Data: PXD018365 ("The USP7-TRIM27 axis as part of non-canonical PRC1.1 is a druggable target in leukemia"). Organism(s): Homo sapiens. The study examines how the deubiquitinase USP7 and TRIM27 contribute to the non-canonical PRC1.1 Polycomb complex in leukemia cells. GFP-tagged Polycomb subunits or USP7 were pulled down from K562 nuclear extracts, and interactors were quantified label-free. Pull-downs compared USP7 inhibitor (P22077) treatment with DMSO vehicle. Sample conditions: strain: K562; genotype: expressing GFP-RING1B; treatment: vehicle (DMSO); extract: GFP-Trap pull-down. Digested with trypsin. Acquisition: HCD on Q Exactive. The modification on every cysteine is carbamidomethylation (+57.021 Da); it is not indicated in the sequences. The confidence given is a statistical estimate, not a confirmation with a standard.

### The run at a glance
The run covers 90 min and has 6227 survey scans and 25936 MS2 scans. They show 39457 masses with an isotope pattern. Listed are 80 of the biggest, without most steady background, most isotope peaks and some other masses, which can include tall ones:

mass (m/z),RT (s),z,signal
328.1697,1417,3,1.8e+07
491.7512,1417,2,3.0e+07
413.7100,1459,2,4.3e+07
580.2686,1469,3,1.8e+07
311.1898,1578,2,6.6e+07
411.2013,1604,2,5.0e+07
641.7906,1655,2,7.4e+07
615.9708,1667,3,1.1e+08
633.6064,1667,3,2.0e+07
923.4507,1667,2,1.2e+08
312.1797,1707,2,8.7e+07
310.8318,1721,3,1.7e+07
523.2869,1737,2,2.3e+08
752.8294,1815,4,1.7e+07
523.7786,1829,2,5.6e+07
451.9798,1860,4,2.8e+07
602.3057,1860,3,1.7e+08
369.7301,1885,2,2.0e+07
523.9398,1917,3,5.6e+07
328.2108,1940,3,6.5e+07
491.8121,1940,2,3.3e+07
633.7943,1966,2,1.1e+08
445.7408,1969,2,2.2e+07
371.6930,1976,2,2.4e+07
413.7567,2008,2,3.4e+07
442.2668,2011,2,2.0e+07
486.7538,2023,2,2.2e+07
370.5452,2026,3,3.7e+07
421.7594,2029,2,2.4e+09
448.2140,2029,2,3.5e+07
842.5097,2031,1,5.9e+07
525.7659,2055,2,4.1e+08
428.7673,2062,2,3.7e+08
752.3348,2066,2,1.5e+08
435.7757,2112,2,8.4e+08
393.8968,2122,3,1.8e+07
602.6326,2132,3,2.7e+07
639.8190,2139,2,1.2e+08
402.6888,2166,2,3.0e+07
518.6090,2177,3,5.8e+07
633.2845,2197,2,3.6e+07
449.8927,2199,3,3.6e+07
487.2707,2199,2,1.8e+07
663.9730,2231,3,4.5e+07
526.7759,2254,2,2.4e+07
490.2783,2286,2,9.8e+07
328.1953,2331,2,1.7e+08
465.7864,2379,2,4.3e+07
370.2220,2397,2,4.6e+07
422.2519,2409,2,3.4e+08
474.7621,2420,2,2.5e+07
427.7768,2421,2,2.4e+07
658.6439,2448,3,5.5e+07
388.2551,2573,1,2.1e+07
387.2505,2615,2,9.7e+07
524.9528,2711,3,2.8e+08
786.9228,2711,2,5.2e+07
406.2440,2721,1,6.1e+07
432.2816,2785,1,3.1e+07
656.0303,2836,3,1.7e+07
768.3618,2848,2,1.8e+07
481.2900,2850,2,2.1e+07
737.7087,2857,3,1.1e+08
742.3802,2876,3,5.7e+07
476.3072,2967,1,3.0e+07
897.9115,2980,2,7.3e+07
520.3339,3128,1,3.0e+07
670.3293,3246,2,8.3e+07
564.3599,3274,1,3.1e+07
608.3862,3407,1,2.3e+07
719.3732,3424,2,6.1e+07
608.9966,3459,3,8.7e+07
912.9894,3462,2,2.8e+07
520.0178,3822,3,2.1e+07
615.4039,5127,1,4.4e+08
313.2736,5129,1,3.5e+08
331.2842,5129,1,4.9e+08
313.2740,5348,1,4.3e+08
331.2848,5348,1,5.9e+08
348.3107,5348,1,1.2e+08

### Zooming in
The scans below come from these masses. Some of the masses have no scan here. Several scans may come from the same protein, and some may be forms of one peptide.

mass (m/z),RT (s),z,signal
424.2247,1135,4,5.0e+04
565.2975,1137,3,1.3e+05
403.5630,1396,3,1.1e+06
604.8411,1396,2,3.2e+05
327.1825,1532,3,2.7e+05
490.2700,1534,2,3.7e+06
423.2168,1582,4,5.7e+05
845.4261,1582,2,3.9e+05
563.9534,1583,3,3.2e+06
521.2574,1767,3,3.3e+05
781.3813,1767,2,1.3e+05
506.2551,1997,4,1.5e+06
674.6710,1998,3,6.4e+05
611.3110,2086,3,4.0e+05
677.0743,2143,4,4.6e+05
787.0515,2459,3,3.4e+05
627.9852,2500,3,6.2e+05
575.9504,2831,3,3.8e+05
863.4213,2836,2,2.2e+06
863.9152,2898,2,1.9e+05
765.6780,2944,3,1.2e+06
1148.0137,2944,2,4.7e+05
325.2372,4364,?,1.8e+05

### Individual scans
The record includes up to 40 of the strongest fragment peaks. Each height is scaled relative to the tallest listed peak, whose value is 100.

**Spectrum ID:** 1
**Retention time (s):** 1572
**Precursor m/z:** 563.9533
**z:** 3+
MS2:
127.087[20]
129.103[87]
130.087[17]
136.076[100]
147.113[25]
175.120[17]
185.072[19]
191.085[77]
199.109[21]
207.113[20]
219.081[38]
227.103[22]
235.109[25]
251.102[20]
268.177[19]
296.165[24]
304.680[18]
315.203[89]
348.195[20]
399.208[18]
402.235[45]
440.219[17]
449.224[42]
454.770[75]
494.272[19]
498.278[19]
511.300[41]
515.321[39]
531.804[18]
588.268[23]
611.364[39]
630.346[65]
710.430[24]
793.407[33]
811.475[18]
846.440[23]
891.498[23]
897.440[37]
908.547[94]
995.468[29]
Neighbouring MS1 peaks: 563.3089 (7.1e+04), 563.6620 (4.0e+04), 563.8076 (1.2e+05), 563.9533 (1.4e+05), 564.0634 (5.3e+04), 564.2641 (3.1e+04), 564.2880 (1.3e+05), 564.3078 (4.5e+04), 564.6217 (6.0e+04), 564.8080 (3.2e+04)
Assignments:
- 147.113: y1
- 315.203: y3
- 402.235: y4
- 515.321: y5
- 630.346: y6
- 793.407: y7
- 995.468: y9
- 511.300: b4
- 304.680: b5++
- 348.195: b6++
- 897.440: b8
- 449.224: b8++
- 588.268: b10++
- 129.103: y1-H2O
- 130.087: y1-NH3
- 268.177: b2-NH3
- 494.272: b4-NH3
- 296.165: b5-NH3++
- 440.219: b8-H2O++
- 199.109: internal PE-CO
- 227.103: internal PE
- 136.076: Imm-Y
Candidate sequences:
1. KRPEPSSDYDLSPAK: 0.99
Protein: BCL-6 corepressor (BCOR, Q6W2J9)

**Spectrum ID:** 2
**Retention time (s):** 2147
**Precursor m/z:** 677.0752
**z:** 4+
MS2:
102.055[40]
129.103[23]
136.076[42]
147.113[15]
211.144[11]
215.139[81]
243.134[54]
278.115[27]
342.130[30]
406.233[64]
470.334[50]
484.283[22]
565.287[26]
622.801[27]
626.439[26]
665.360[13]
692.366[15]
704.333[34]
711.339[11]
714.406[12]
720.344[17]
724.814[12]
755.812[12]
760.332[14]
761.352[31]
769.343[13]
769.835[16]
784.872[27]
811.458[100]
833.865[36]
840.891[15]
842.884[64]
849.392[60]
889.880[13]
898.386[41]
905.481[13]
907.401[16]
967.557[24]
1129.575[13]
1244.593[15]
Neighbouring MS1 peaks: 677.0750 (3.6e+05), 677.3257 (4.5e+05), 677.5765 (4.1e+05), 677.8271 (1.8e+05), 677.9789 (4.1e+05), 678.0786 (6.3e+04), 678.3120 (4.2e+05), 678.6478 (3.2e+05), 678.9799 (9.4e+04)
Assignments:
- 147.113: y1
- 470.334: y4
- 714.406: y6
- 811.458: y7
- 406.233: y7++
- 769.343: b14++
- 833.865: b15++
- 898.386: b16++
- 129.103: y1-H2O
- 724.814: b13-H2O++
- 720.344: b14-H3PO4++
- 760.332: b14-H2O++
- 784.872: b15-H3PO4++
- 849.392: b16-H3PO4++
- 889.880: b16-NH3++
- 211.144: internal PL
- 342.130: internal PED
- 102.055: Imm-E
Candidate sequences:
1. RKVS[Phospho]GDSSHTETTAEEVPEDPLLK: 0.30
2. RKVSGDSS[Phospho]HTETTAEEVPEDPLLK: 0.25
3. RKVSGDS[Phospho]SHTETTAEEVPEDPLLK: 0.25
4. something unlisted: 0.20
Positional isomers that this scan does not fully resolve.
Protein: BCL-6 corepressor (BCOR, Q6W2J9), if the peptide is right

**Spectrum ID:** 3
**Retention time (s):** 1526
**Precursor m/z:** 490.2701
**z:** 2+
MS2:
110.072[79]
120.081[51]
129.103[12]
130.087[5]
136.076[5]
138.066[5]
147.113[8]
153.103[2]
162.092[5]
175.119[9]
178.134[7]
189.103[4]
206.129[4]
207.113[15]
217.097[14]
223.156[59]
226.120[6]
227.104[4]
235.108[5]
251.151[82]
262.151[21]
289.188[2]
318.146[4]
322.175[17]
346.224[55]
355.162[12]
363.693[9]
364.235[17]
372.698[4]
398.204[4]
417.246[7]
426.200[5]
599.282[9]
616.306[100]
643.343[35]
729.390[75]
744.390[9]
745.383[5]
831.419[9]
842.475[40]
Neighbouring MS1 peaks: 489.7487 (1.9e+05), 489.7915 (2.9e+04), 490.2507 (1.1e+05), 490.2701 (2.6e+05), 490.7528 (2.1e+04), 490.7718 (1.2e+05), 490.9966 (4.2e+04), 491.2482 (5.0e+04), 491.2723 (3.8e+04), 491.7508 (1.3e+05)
Assignments:
- 175.119: y1
- 262.151: y2
- 616.306: y5
- 729.390: y6
- 842.475: y7
- 251.151: b2
- 364.235: b3
- 599.282: y5-NH3
- 346.224: b3-H2O
- 223.156: a2
- 226.120: internal PQ
- 355.162: internal PQE
- 110.072: Imm-H
Candidate sequences:
1. HLIPQESR: 0.99
Protein: BCL-6 corepressor (BCOR, Q6W2J9)

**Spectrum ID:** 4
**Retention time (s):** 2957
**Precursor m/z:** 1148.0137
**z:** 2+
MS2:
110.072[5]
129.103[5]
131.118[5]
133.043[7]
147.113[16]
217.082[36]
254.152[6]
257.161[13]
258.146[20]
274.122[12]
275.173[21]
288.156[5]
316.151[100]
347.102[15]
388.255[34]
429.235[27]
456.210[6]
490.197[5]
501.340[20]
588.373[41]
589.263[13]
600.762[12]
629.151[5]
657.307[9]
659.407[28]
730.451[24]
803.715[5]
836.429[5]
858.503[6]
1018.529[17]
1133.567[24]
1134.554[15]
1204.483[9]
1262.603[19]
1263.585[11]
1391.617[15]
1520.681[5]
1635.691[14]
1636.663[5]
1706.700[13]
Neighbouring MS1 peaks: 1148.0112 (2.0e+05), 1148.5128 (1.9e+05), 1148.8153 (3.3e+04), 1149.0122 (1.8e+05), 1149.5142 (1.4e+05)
Assignments:
- 147.113: y1
- 275.173: y2
- 388.255: y3
- 501.340: y4
- 588.373: y5
- 659.407: y6
- 730.451: y7
- 858.503: y8
- 1018.529: y9
- 1133.567: y10
- 1262.603: y11
- 1520.681: y13
- 217.082: b2
- 316.151: b3
- 429.235: b4
- 589.263: b5
- 129.103: y1-H2O
- 257.161: y2-H2O
- 258.146: y2-NH3
- 288.156: a3
- 274.122: internal LC
- 347.102: internal CAD
- 133.043: Imm-C(cam)
Candidate sequences:
1. TDVLCADEEEDCQAASLLQK: 0.99
Protein: BCL-6 corepressor (BCOR, Q6W2J9)

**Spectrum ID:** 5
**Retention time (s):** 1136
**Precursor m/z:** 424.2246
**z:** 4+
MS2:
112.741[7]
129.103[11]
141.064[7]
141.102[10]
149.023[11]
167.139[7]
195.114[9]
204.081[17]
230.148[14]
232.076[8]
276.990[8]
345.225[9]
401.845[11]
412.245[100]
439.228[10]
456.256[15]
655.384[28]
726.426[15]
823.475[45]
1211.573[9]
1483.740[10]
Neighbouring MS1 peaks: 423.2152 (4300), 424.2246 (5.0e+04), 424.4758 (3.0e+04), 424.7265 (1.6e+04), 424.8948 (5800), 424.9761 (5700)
Assignments:
- 655.384: y6
- 726.426: y7
- 823.475: y8
- 412.245: y8++
- 456.256: b4
- 129.103: y1-H2O
- 439.228: b4-NH3
- 195.114: internal PP
- 204.081: internal CA-CO
- 232.076: internal CA
Candidate sequences:
1. KQAQPSCAPASRPPAK: 0.90
Protein: BCL-6 corepressor (BCOR, Q6W2J9)

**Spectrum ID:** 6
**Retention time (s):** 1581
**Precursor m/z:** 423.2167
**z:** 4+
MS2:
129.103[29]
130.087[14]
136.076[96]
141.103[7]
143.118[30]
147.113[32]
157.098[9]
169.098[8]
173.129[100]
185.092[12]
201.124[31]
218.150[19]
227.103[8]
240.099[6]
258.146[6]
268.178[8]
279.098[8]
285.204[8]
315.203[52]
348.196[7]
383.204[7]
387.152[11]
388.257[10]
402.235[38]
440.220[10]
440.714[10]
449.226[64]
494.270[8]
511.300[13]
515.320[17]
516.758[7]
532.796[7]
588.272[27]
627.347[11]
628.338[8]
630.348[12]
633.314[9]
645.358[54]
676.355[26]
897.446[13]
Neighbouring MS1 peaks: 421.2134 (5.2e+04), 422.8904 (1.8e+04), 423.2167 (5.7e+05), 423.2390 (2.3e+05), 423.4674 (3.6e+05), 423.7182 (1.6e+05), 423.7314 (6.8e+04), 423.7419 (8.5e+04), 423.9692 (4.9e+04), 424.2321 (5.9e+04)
The same neutral mass as scan 1, at another charge and at about the same time. The peaks in common include scan 1's b8, b8++, b10++, y1, y3, y4, y5 and y6.
Assignments:
- 147.113: y1
- 218.150: y2
- 315.203: y3
- 402.235: y4
- 515.320: y5
- 630.348: y6
- 285.204: b2
- 511.300: b4
- 348.196: b6++
- 897.446: b8
- 449.226: b8++
- 588.272: b10++
- 129.103: y1-H2O
- 130.087: y1-NH3
- 201.124: y2-NH3
- 268.178: b2-NH3
- 494.270: b4-NH3
- 440.220: b8-H2O++
- 440.714: b8-NH3++
- 141.103: internal PA-CO
- 157.098: internal PS-CO
- 169.098: internal PA
- 185.092: internal PS
- 227.103: internal PE
- 279.098: internal DY
- 383.204: internal RPE
- 387.152: internal PSSD
- 136.076: Imm-Y
Candidate sequences:
1. KRPEPSSDYDLSPAK: 0.99
Protein: BCL-6 corepressor (BCOR, Q6W2J9)

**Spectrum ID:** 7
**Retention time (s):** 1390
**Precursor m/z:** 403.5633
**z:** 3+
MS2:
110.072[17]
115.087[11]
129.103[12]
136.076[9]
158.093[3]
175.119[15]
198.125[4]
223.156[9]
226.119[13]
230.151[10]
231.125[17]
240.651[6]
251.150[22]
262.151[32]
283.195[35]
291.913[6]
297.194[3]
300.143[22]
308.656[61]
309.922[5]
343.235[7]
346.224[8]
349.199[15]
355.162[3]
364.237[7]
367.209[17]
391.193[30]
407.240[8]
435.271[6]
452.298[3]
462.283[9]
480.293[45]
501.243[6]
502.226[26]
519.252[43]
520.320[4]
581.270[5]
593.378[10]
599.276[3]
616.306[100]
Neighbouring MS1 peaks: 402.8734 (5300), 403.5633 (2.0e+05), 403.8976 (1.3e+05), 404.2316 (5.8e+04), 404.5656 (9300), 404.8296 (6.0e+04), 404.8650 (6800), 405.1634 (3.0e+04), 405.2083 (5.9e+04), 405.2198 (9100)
Relative to scan 3, this peptide measures about 229.14 Da heavier. The peaks in common include that scan's y1, y2 and y5. Moved by the same mass: that scan's b2 to 480.293 (b4 here), b3 to 593.378 (b5 here).
Assignments:
- 175.119: y1
- 262.151: y2
- 391.193: y3
- 519.252: y4
- 616.306: y5
- 308.656: y5++
- 230.151: b2
- 367.209: b3
- 480.293: b4
- 240.651: b4++
- 593.378: b5
- 297.194: b5++
- 158.093: y1-NH3
- 501.243: y4-H2O
- 502.226: y4-NH3
- 599.276: y5-NH3
- 300.143: y5-NH3++
- 349.199: b3-H2O
- 462.283: b4-H2O
- 452.298: a4
- 198.125: internal PQ-CO
- 223.156: internal HL-CO
- 226.119: internal PQ
- 251.150: internal HL
- 355.162: internal PQE
- 364.237: internal HLI
- 110.072: Imm-H
Candidate sequences:
1. TKHLIPQESR: 0.99
Protein: BCL-6 corepressor (BCOR, Q6W2J9)

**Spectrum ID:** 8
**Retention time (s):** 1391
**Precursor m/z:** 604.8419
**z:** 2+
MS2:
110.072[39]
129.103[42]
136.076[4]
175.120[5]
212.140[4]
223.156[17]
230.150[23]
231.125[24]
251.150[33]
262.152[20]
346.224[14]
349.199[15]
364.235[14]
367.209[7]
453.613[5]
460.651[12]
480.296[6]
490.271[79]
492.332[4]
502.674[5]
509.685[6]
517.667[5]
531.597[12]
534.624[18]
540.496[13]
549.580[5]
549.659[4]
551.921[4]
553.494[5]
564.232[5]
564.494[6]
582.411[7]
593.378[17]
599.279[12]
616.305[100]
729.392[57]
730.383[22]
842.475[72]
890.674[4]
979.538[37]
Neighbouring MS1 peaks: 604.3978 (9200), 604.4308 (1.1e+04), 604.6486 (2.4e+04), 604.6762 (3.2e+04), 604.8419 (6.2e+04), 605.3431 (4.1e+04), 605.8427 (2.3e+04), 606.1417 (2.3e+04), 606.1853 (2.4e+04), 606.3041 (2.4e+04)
The same neutral mass as scan 7, at another charge and at about the same time. Shared peaks include that scan's b2, b3, b4, b5, y1, y2 and y5.
Assignments:
- 175.120: y1
- 262.152: y2
- 616.305: y5
- 729.392: y6
- 842.475: y7
- 979.538: y8
- 490.271: y8++
- 230.150: b2
- 367.209: b3
- 480.296: b4
- 593.378: b5
- 599.279: y5-NH3
- 212.140: b2-H2O
- 349.199: b3-H2O
- 223.156: internal HL-CO
- 251.150: internal HL
- 364.235: internal HLI
- 492.332: internal KHLI
- 110.072: Imm-H
Candidate sequences:
1. TKHLIPQESR: 0.99
Protein: BCL-6 corepressor (BCOR, Q6W2J9)

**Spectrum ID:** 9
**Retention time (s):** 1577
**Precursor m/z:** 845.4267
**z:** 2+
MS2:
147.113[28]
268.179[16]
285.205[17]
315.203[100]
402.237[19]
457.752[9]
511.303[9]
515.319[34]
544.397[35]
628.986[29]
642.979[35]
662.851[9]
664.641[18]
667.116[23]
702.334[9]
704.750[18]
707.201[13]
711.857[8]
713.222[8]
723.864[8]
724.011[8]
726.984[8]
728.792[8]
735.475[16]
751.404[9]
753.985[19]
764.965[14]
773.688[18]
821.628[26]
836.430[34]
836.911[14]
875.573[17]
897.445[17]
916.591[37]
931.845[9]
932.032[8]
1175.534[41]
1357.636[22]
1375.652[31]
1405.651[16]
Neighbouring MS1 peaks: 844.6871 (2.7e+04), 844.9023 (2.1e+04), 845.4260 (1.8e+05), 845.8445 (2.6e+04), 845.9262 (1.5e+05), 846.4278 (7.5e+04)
The same neutral mass as scan 1, at another charge and at about the same time. Shared peaks include scan 1's b4, b8, y1, y3, y4 and y5.
Assignments:
- 147.113: y1
- 315.203: y3
- 402.237: y4
- 515.319: y5
- 1405.651: y13
- 285.205: b2
- 511.303: b4
- 897.445: b8
- 1175.534: b10
- 1375.652: b12
- 268.179: b2-NH3
- 1357.636: b12-H2O
- 836.430: parent-H2O++
- 836.911: parent-NH3++
Candidate sequences:
1. KRPEPSSDYDLSPAK: 0.99
Protein: BCL-6 corepressor (BCOR, Q6W2J9)

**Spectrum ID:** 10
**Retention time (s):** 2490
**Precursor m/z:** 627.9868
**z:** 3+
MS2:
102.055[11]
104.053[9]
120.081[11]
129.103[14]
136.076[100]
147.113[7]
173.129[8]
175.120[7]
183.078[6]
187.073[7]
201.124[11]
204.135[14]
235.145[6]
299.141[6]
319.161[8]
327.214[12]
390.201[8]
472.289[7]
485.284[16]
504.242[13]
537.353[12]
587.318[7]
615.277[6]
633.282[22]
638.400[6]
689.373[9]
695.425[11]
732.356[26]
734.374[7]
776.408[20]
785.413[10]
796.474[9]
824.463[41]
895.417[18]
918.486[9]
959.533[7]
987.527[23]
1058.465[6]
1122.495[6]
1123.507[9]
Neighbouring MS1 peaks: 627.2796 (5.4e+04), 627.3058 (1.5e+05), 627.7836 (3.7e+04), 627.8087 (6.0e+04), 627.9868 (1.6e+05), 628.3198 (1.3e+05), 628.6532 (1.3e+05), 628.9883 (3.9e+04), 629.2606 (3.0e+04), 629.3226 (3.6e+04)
Assignments:
- 147.113: y1
- 204.135: y2
- 319.161: y3
- 390.201: y4
- 504.242: y5
- 633.282: y6
- 732.356: y7
- 895.417: y8
- 327.214: b3
- 537.353: b5
- 638.400: b6
- 695.425: b7
- 824.463: b8
- 987.527: b9
- 129.103: y1-H2O
- 615.277: y6-H2O
- 796.474: a8
- 959.533: a9
- 187.073: internal GE
- 102.055: Imm-E
- 136.076: Imm-Y
Candidate sequences:
1. RGLPLTGEYYVENADGK: 0.99
Protein: BCL-6 corepressor (BCOR, Q6W2J9)

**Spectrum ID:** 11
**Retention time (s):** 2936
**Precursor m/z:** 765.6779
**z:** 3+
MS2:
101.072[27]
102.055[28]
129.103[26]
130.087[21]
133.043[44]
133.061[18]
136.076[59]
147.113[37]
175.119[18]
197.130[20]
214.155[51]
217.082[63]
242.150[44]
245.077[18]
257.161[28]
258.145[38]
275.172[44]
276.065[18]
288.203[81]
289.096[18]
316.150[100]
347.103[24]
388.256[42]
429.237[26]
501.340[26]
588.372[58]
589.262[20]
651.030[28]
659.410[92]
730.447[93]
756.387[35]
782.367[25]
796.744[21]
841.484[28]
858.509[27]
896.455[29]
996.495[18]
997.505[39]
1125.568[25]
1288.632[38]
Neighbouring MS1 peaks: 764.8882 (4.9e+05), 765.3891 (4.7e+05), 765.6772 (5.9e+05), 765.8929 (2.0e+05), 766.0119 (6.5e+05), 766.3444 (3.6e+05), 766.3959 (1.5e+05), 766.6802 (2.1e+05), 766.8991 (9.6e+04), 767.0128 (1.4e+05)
Same neutral mass as scan 4, in a different charge state and at about the same time. Shared peaks include scan 4's y1, y2, y3, y4, y5, y6, y7 and y8.
Assignments:
- 147.113: y1
- 275.172: y2
- 388.256: y3
- 501.340: y4
- 588.372: y5
- 659.410: y6
- 730.447: y7
- 858.509: y8
- 217.082: b2
- 316.150: b3
- 429.237: b4
- 589.262: b5
- 129.103: y1-H2O
- 130.087: y1-NH3
- 257.161: y2-H2O
- 258.145: y2-NH3
- 841.484: y8-NH3
- 214.155: internal LQ-CO
- 242.150: internal LQ
- 245.077: internal DE
- 276.065: internal DC
- 289.096: internal CQ
- 347.103: internal CAD
- 101.072: Imm-Q
- 102.055: Imm-E
- 133.043: Imm-C(cam)
Candidate sequences:
1. TDVLCADEEEDCQAASLLQK: 0.99
Protein: BCL-6 corepressor (BCOR, Q6W2J9)

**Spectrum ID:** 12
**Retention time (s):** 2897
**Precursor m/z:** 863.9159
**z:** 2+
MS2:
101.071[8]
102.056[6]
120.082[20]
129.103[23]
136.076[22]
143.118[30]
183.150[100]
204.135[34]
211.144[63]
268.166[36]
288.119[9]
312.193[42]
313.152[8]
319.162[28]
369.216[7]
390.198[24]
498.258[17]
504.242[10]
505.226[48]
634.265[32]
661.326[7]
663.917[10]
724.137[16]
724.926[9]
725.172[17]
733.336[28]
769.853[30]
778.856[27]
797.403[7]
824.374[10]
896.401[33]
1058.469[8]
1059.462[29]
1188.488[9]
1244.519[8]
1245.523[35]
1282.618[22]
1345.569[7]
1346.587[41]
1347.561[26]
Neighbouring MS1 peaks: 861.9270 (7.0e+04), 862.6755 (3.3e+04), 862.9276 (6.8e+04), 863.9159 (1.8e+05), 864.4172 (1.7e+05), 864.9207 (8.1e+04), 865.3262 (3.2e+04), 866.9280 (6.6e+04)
Relative to scan 10, this peptide measures about 155.12 Da lighter. Shared peaks include scan 10's y2, y3 and y4.
Assignments:
- 204.135: y2
- 319.162: y3
- 390.198: y4
- 505.226: y5
- 634.265: y6
- 733.336: y7
- 896.401: y8
- 1059.462: y9
- 1188.488: y10
- 1245.523: y11
- 1346.587: y12
- 778.856: y14++
- 268.166: b3
- 129.103: y1-H2O
- 769.853: y14-H2O++
- 143.118: a2
- 183.150: internal LP-CO
- 211.144: internal LP
- 288.119: internal TGE
- 312.193: internal PLT
- 369.216: internal PLTG
- 498.258: internal PLTGE
- 102.056: Imm-E
- 136.076: Imm-Y
Candidate sequences:
1. GLPLTGEYYVEN[Deamidated]ADGK: 0.98
Protein: BCL-6 corepressor (BCOR, Q6W2J9)

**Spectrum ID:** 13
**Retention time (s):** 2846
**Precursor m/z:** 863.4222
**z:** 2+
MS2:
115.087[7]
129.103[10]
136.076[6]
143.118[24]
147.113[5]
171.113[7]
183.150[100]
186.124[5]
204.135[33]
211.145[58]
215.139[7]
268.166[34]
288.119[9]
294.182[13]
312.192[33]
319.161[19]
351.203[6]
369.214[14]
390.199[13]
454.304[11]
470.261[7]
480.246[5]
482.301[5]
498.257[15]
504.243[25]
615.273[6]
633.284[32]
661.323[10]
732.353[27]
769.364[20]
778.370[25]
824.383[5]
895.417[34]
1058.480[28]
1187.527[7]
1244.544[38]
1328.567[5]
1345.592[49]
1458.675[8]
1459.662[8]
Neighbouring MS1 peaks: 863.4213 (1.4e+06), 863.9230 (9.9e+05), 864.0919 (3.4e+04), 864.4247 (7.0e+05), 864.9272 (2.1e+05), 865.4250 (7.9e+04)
Compared with scan 12, the neutral mass is about 0.99 Da lighter. Shared peaks include that scan's b3, y2, y3 and y4. Moved by the same mass: scan 12's y5 to 504.243, y6 to 633.284, y7 to 732.353, y8 to 895.417, y9 to 1058.480.
Assignments:
- 147.113: y1
- 204.135: y2
- 319.161: y3
- 390.199: y4
- 504.243: y5
- 633.284: y6
- 732.353: y7
- 895.417: y8
- 1058.480: y9
- 1187.527: y10
- 1244.544: y11
- 1345.592: y12
- 1458.675: y13
- 778.370: y14++
- 171.113: b2
- 268.166: b3
- 482.301: b5
- 129.103: y1-H2O
- 186.124: y2-H2O
- 615.273: y6-H2O
- 1328.567: y12-NH3
- 769.364: y14-H2O++
- 143.118: a2
- 454.304: a5
- 183.150: internal LP-CO
- 211.145: internal LP
- 215.139: internal LT
- 288.119: internal TGE
- 294.182: internal PLT-H2O
- 312.192: internal PLT
- 369.214: internal PLTG
- 498.257: internal PLTGE
- 661.323: internal PLTGEY
- 136.076: Imm-Y
Candidate sequences:
1. GLPLTGEYYVENADGK: 0.99
Protein: BCL-6 corepressor (BCOR, Q6W2J9)

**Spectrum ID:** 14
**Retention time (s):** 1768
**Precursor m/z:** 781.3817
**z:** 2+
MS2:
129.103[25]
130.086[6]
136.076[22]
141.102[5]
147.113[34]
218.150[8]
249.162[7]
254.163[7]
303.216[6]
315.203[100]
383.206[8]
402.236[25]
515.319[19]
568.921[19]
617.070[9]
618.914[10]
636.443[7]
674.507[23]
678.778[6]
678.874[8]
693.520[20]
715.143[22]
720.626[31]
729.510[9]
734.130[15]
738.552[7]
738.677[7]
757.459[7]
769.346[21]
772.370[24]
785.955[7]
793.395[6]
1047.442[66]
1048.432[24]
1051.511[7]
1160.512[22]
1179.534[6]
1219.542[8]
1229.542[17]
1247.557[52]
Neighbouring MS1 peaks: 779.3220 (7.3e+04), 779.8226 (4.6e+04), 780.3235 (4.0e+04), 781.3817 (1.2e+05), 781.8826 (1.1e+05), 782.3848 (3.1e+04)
Relative to scan 6, this peptide measures about 128.09 Da lighter. The peaks in common include that scan's y1, y2, y3, y4 and y5. Moved by the same mass: that scan's b4 to 383.206 (b3 here), b8 to 769.346 (b7 here).
Assignments:
- 147.113: y1
- 218.150: y2
- 315.203: y3
- 402.236: y4
- 515.319: y5
- 254.163: b2
- 383.206: b3
- 769.346: b7
- 1047.442: b9
- 1160.512: b10
- 1247.557: b11
- 129.103: y1-H2O
- 130.086: y1-NH3
- 1229.542: b11-H2O
- 772.370: parent-H2O++
- 136.076: Imm-Y
Candidate sequences:
1. RPEPSSDYDLSPAK: 0.99
Protein: BCL-6 corepressor (BCOR, Q6W2J9)

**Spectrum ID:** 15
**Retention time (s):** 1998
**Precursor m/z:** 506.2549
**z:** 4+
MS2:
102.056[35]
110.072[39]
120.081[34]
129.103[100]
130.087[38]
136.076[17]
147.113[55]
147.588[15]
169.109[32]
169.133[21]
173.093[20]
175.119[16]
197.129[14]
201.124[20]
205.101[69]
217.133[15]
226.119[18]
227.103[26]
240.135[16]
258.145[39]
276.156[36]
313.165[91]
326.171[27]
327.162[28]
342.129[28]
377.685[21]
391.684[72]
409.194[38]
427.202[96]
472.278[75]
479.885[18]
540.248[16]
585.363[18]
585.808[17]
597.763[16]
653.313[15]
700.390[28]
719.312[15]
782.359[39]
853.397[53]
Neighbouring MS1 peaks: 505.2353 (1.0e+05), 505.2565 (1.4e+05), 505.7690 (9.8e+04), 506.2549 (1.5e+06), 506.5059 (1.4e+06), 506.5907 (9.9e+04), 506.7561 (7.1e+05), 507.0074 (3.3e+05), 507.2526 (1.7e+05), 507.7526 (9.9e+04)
Assignments:
- 147.113: y1
- 276.156: y2
- 472.278: y4
- 585.363: y5
- 700.390: y6
- 147.588: b2++
- 409.194: b3
- 205.101: b3++
- 653.313: b5
- 327.162: b5++
- 782.359: b6
- 391.684: b6++
- 853.397: b7
- 427.202: b7++
- 540.248: b9++
- 597.763: b10++
- 479.885: b12+++
- 129.103: y1-H2O
- 130.087: y1-NH3
- 258.145: y2-H2O
- 169.133: internal PV-CO
- 197.129: internal PV
- 227.103: internal PE
- 326.171: internal DLP
- 342.129: internal PED
- 102.056: Imm-E
- 110.072: Imm-H
- 120.081: Imm-F
Candidate sequences:
1. HRDPFEAPEDKDLPVEK: 0.99
Protein: BCL-6 corepressor (BCOR, Q6W2J9)

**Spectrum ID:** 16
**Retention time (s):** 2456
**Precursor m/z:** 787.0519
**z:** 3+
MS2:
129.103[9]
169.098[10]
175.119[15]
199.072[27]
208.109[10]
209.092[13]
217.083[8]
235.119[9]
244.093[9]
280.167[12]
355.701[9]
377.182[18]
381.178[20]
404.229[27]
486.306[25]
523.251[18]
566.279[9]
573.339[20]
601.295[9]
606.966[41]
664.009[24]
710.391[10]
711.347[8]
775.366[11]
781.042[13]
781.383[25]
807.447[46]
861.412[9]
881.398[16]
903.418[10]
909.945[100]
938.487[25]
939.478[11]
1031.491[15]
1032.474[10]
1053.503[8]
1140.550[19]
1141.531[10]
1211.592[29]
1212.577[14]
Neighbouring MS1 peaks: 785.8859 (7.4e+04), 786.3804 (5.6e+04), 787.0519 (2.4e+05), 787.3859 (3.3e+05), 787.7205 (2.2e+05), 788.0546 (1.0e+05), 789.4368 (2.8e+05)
Assignments:
- 175.119: y1
- 486.306: y4
- 573.339: y5
- 710.391: y6
- 355.701: y6++
- 807.447: y7
- 404.229: y7++
- 938.487: y8
- 1053.503: y9
- 1140.550: y10
- 1211.592: y11
- 861.412: y16++
- 909.945: y17++
- 711.347: y13-NH3++
- 208.109: b2-H2O
- 209.092: b2-NH3
- 523.251: b5-H2O
- 903.418: b9-H2O
- 1031.491: b10-H2O
- 1032.474: b10-NH3
- 781.042: parent-H2O+++
- 781.383: parent-NH3+++
- 169.098: internal PA
- 199.072: internal SE-H2O
- 217.083: internal SE
- 235.119: internal PH
- 244.093: internal DQ
- 381.178: internal PPAD
Candidate sequences:
1. QPVSEPPADQVASDMPHSPTLR: 0.99
Protein: BCL-6 corepressor (BCOR, Q6W2J9)

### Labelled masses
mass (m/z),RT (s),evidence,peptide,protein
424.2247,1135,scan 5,KQAQPSCAPASRPPAK,BCOR
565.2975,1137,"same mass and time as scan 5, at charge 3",KQAQPSCAPASRPPAK,BCOR
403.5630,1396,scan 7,TKHLIPQESR,BCOR
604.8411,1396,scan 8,TKHLIPQESR,BCOR
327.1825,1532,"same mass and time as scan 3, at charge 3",HLIPQESR,BCOR
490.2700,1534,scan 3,HLIPQESR,BCOR
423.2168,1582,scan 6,KRPEPSSDYDLSPAK,BCOR
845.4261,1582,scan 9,KRPEPSSDYDLSPAK,BCOR
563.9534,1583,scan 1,KRPEPSSDYDLSPAK,BCOR
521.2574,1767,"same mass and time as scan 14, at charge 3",RPEPSSDYDLSPAK,BCOR
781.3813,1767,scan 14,RPEPSSDYDLSPAK,BCOR
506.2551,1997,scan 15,HRDPFEAPEDKDLPVEK,BCOR
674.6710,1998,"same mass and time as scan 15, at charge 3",HRDPFEAPEDKDLPVEK,BCOR
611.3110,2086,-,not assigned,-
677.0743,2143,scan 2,RKVS[Phospho]GDSSHTETTAEEVPEDPLLK (only a guess),"BCOR, if the peptide is right"
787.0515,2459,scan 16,QPVSEPPADQVASDMPHSPTLR,BCOR
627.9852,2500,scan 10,RGLPLTGEYYVENADGK,BCOR
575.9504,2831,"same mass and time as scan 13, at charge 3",GLPLTGEYYVENADGK,BCOR
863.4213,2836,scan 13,GLPLTGEYYVENADGK,BCOR
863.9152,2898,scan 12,GLPLTGEYYVEN[Deamidated]ADGK,BCOR
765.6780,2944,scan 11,TDVLCADEEEDCQAASLLQK,BCOR
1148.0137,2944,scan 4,TDVLCADEEEDCQAASLLQK,BCOR
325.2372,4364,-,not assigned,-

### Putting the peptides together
- Scans 1, 3, 4, 5, 6, 7, 8, 9, 10, 11, 12, 13, 14, 15 and 16: 10 peptides of BCL-6 corepressor (BCOR, Q6W2J9). These scans cover residues 1088-1104, 1110-1131, 1305-1320, 1330-1349, 1365-1391 and 1399-1413 of its 1755 residues. Scan 2 may belong here too.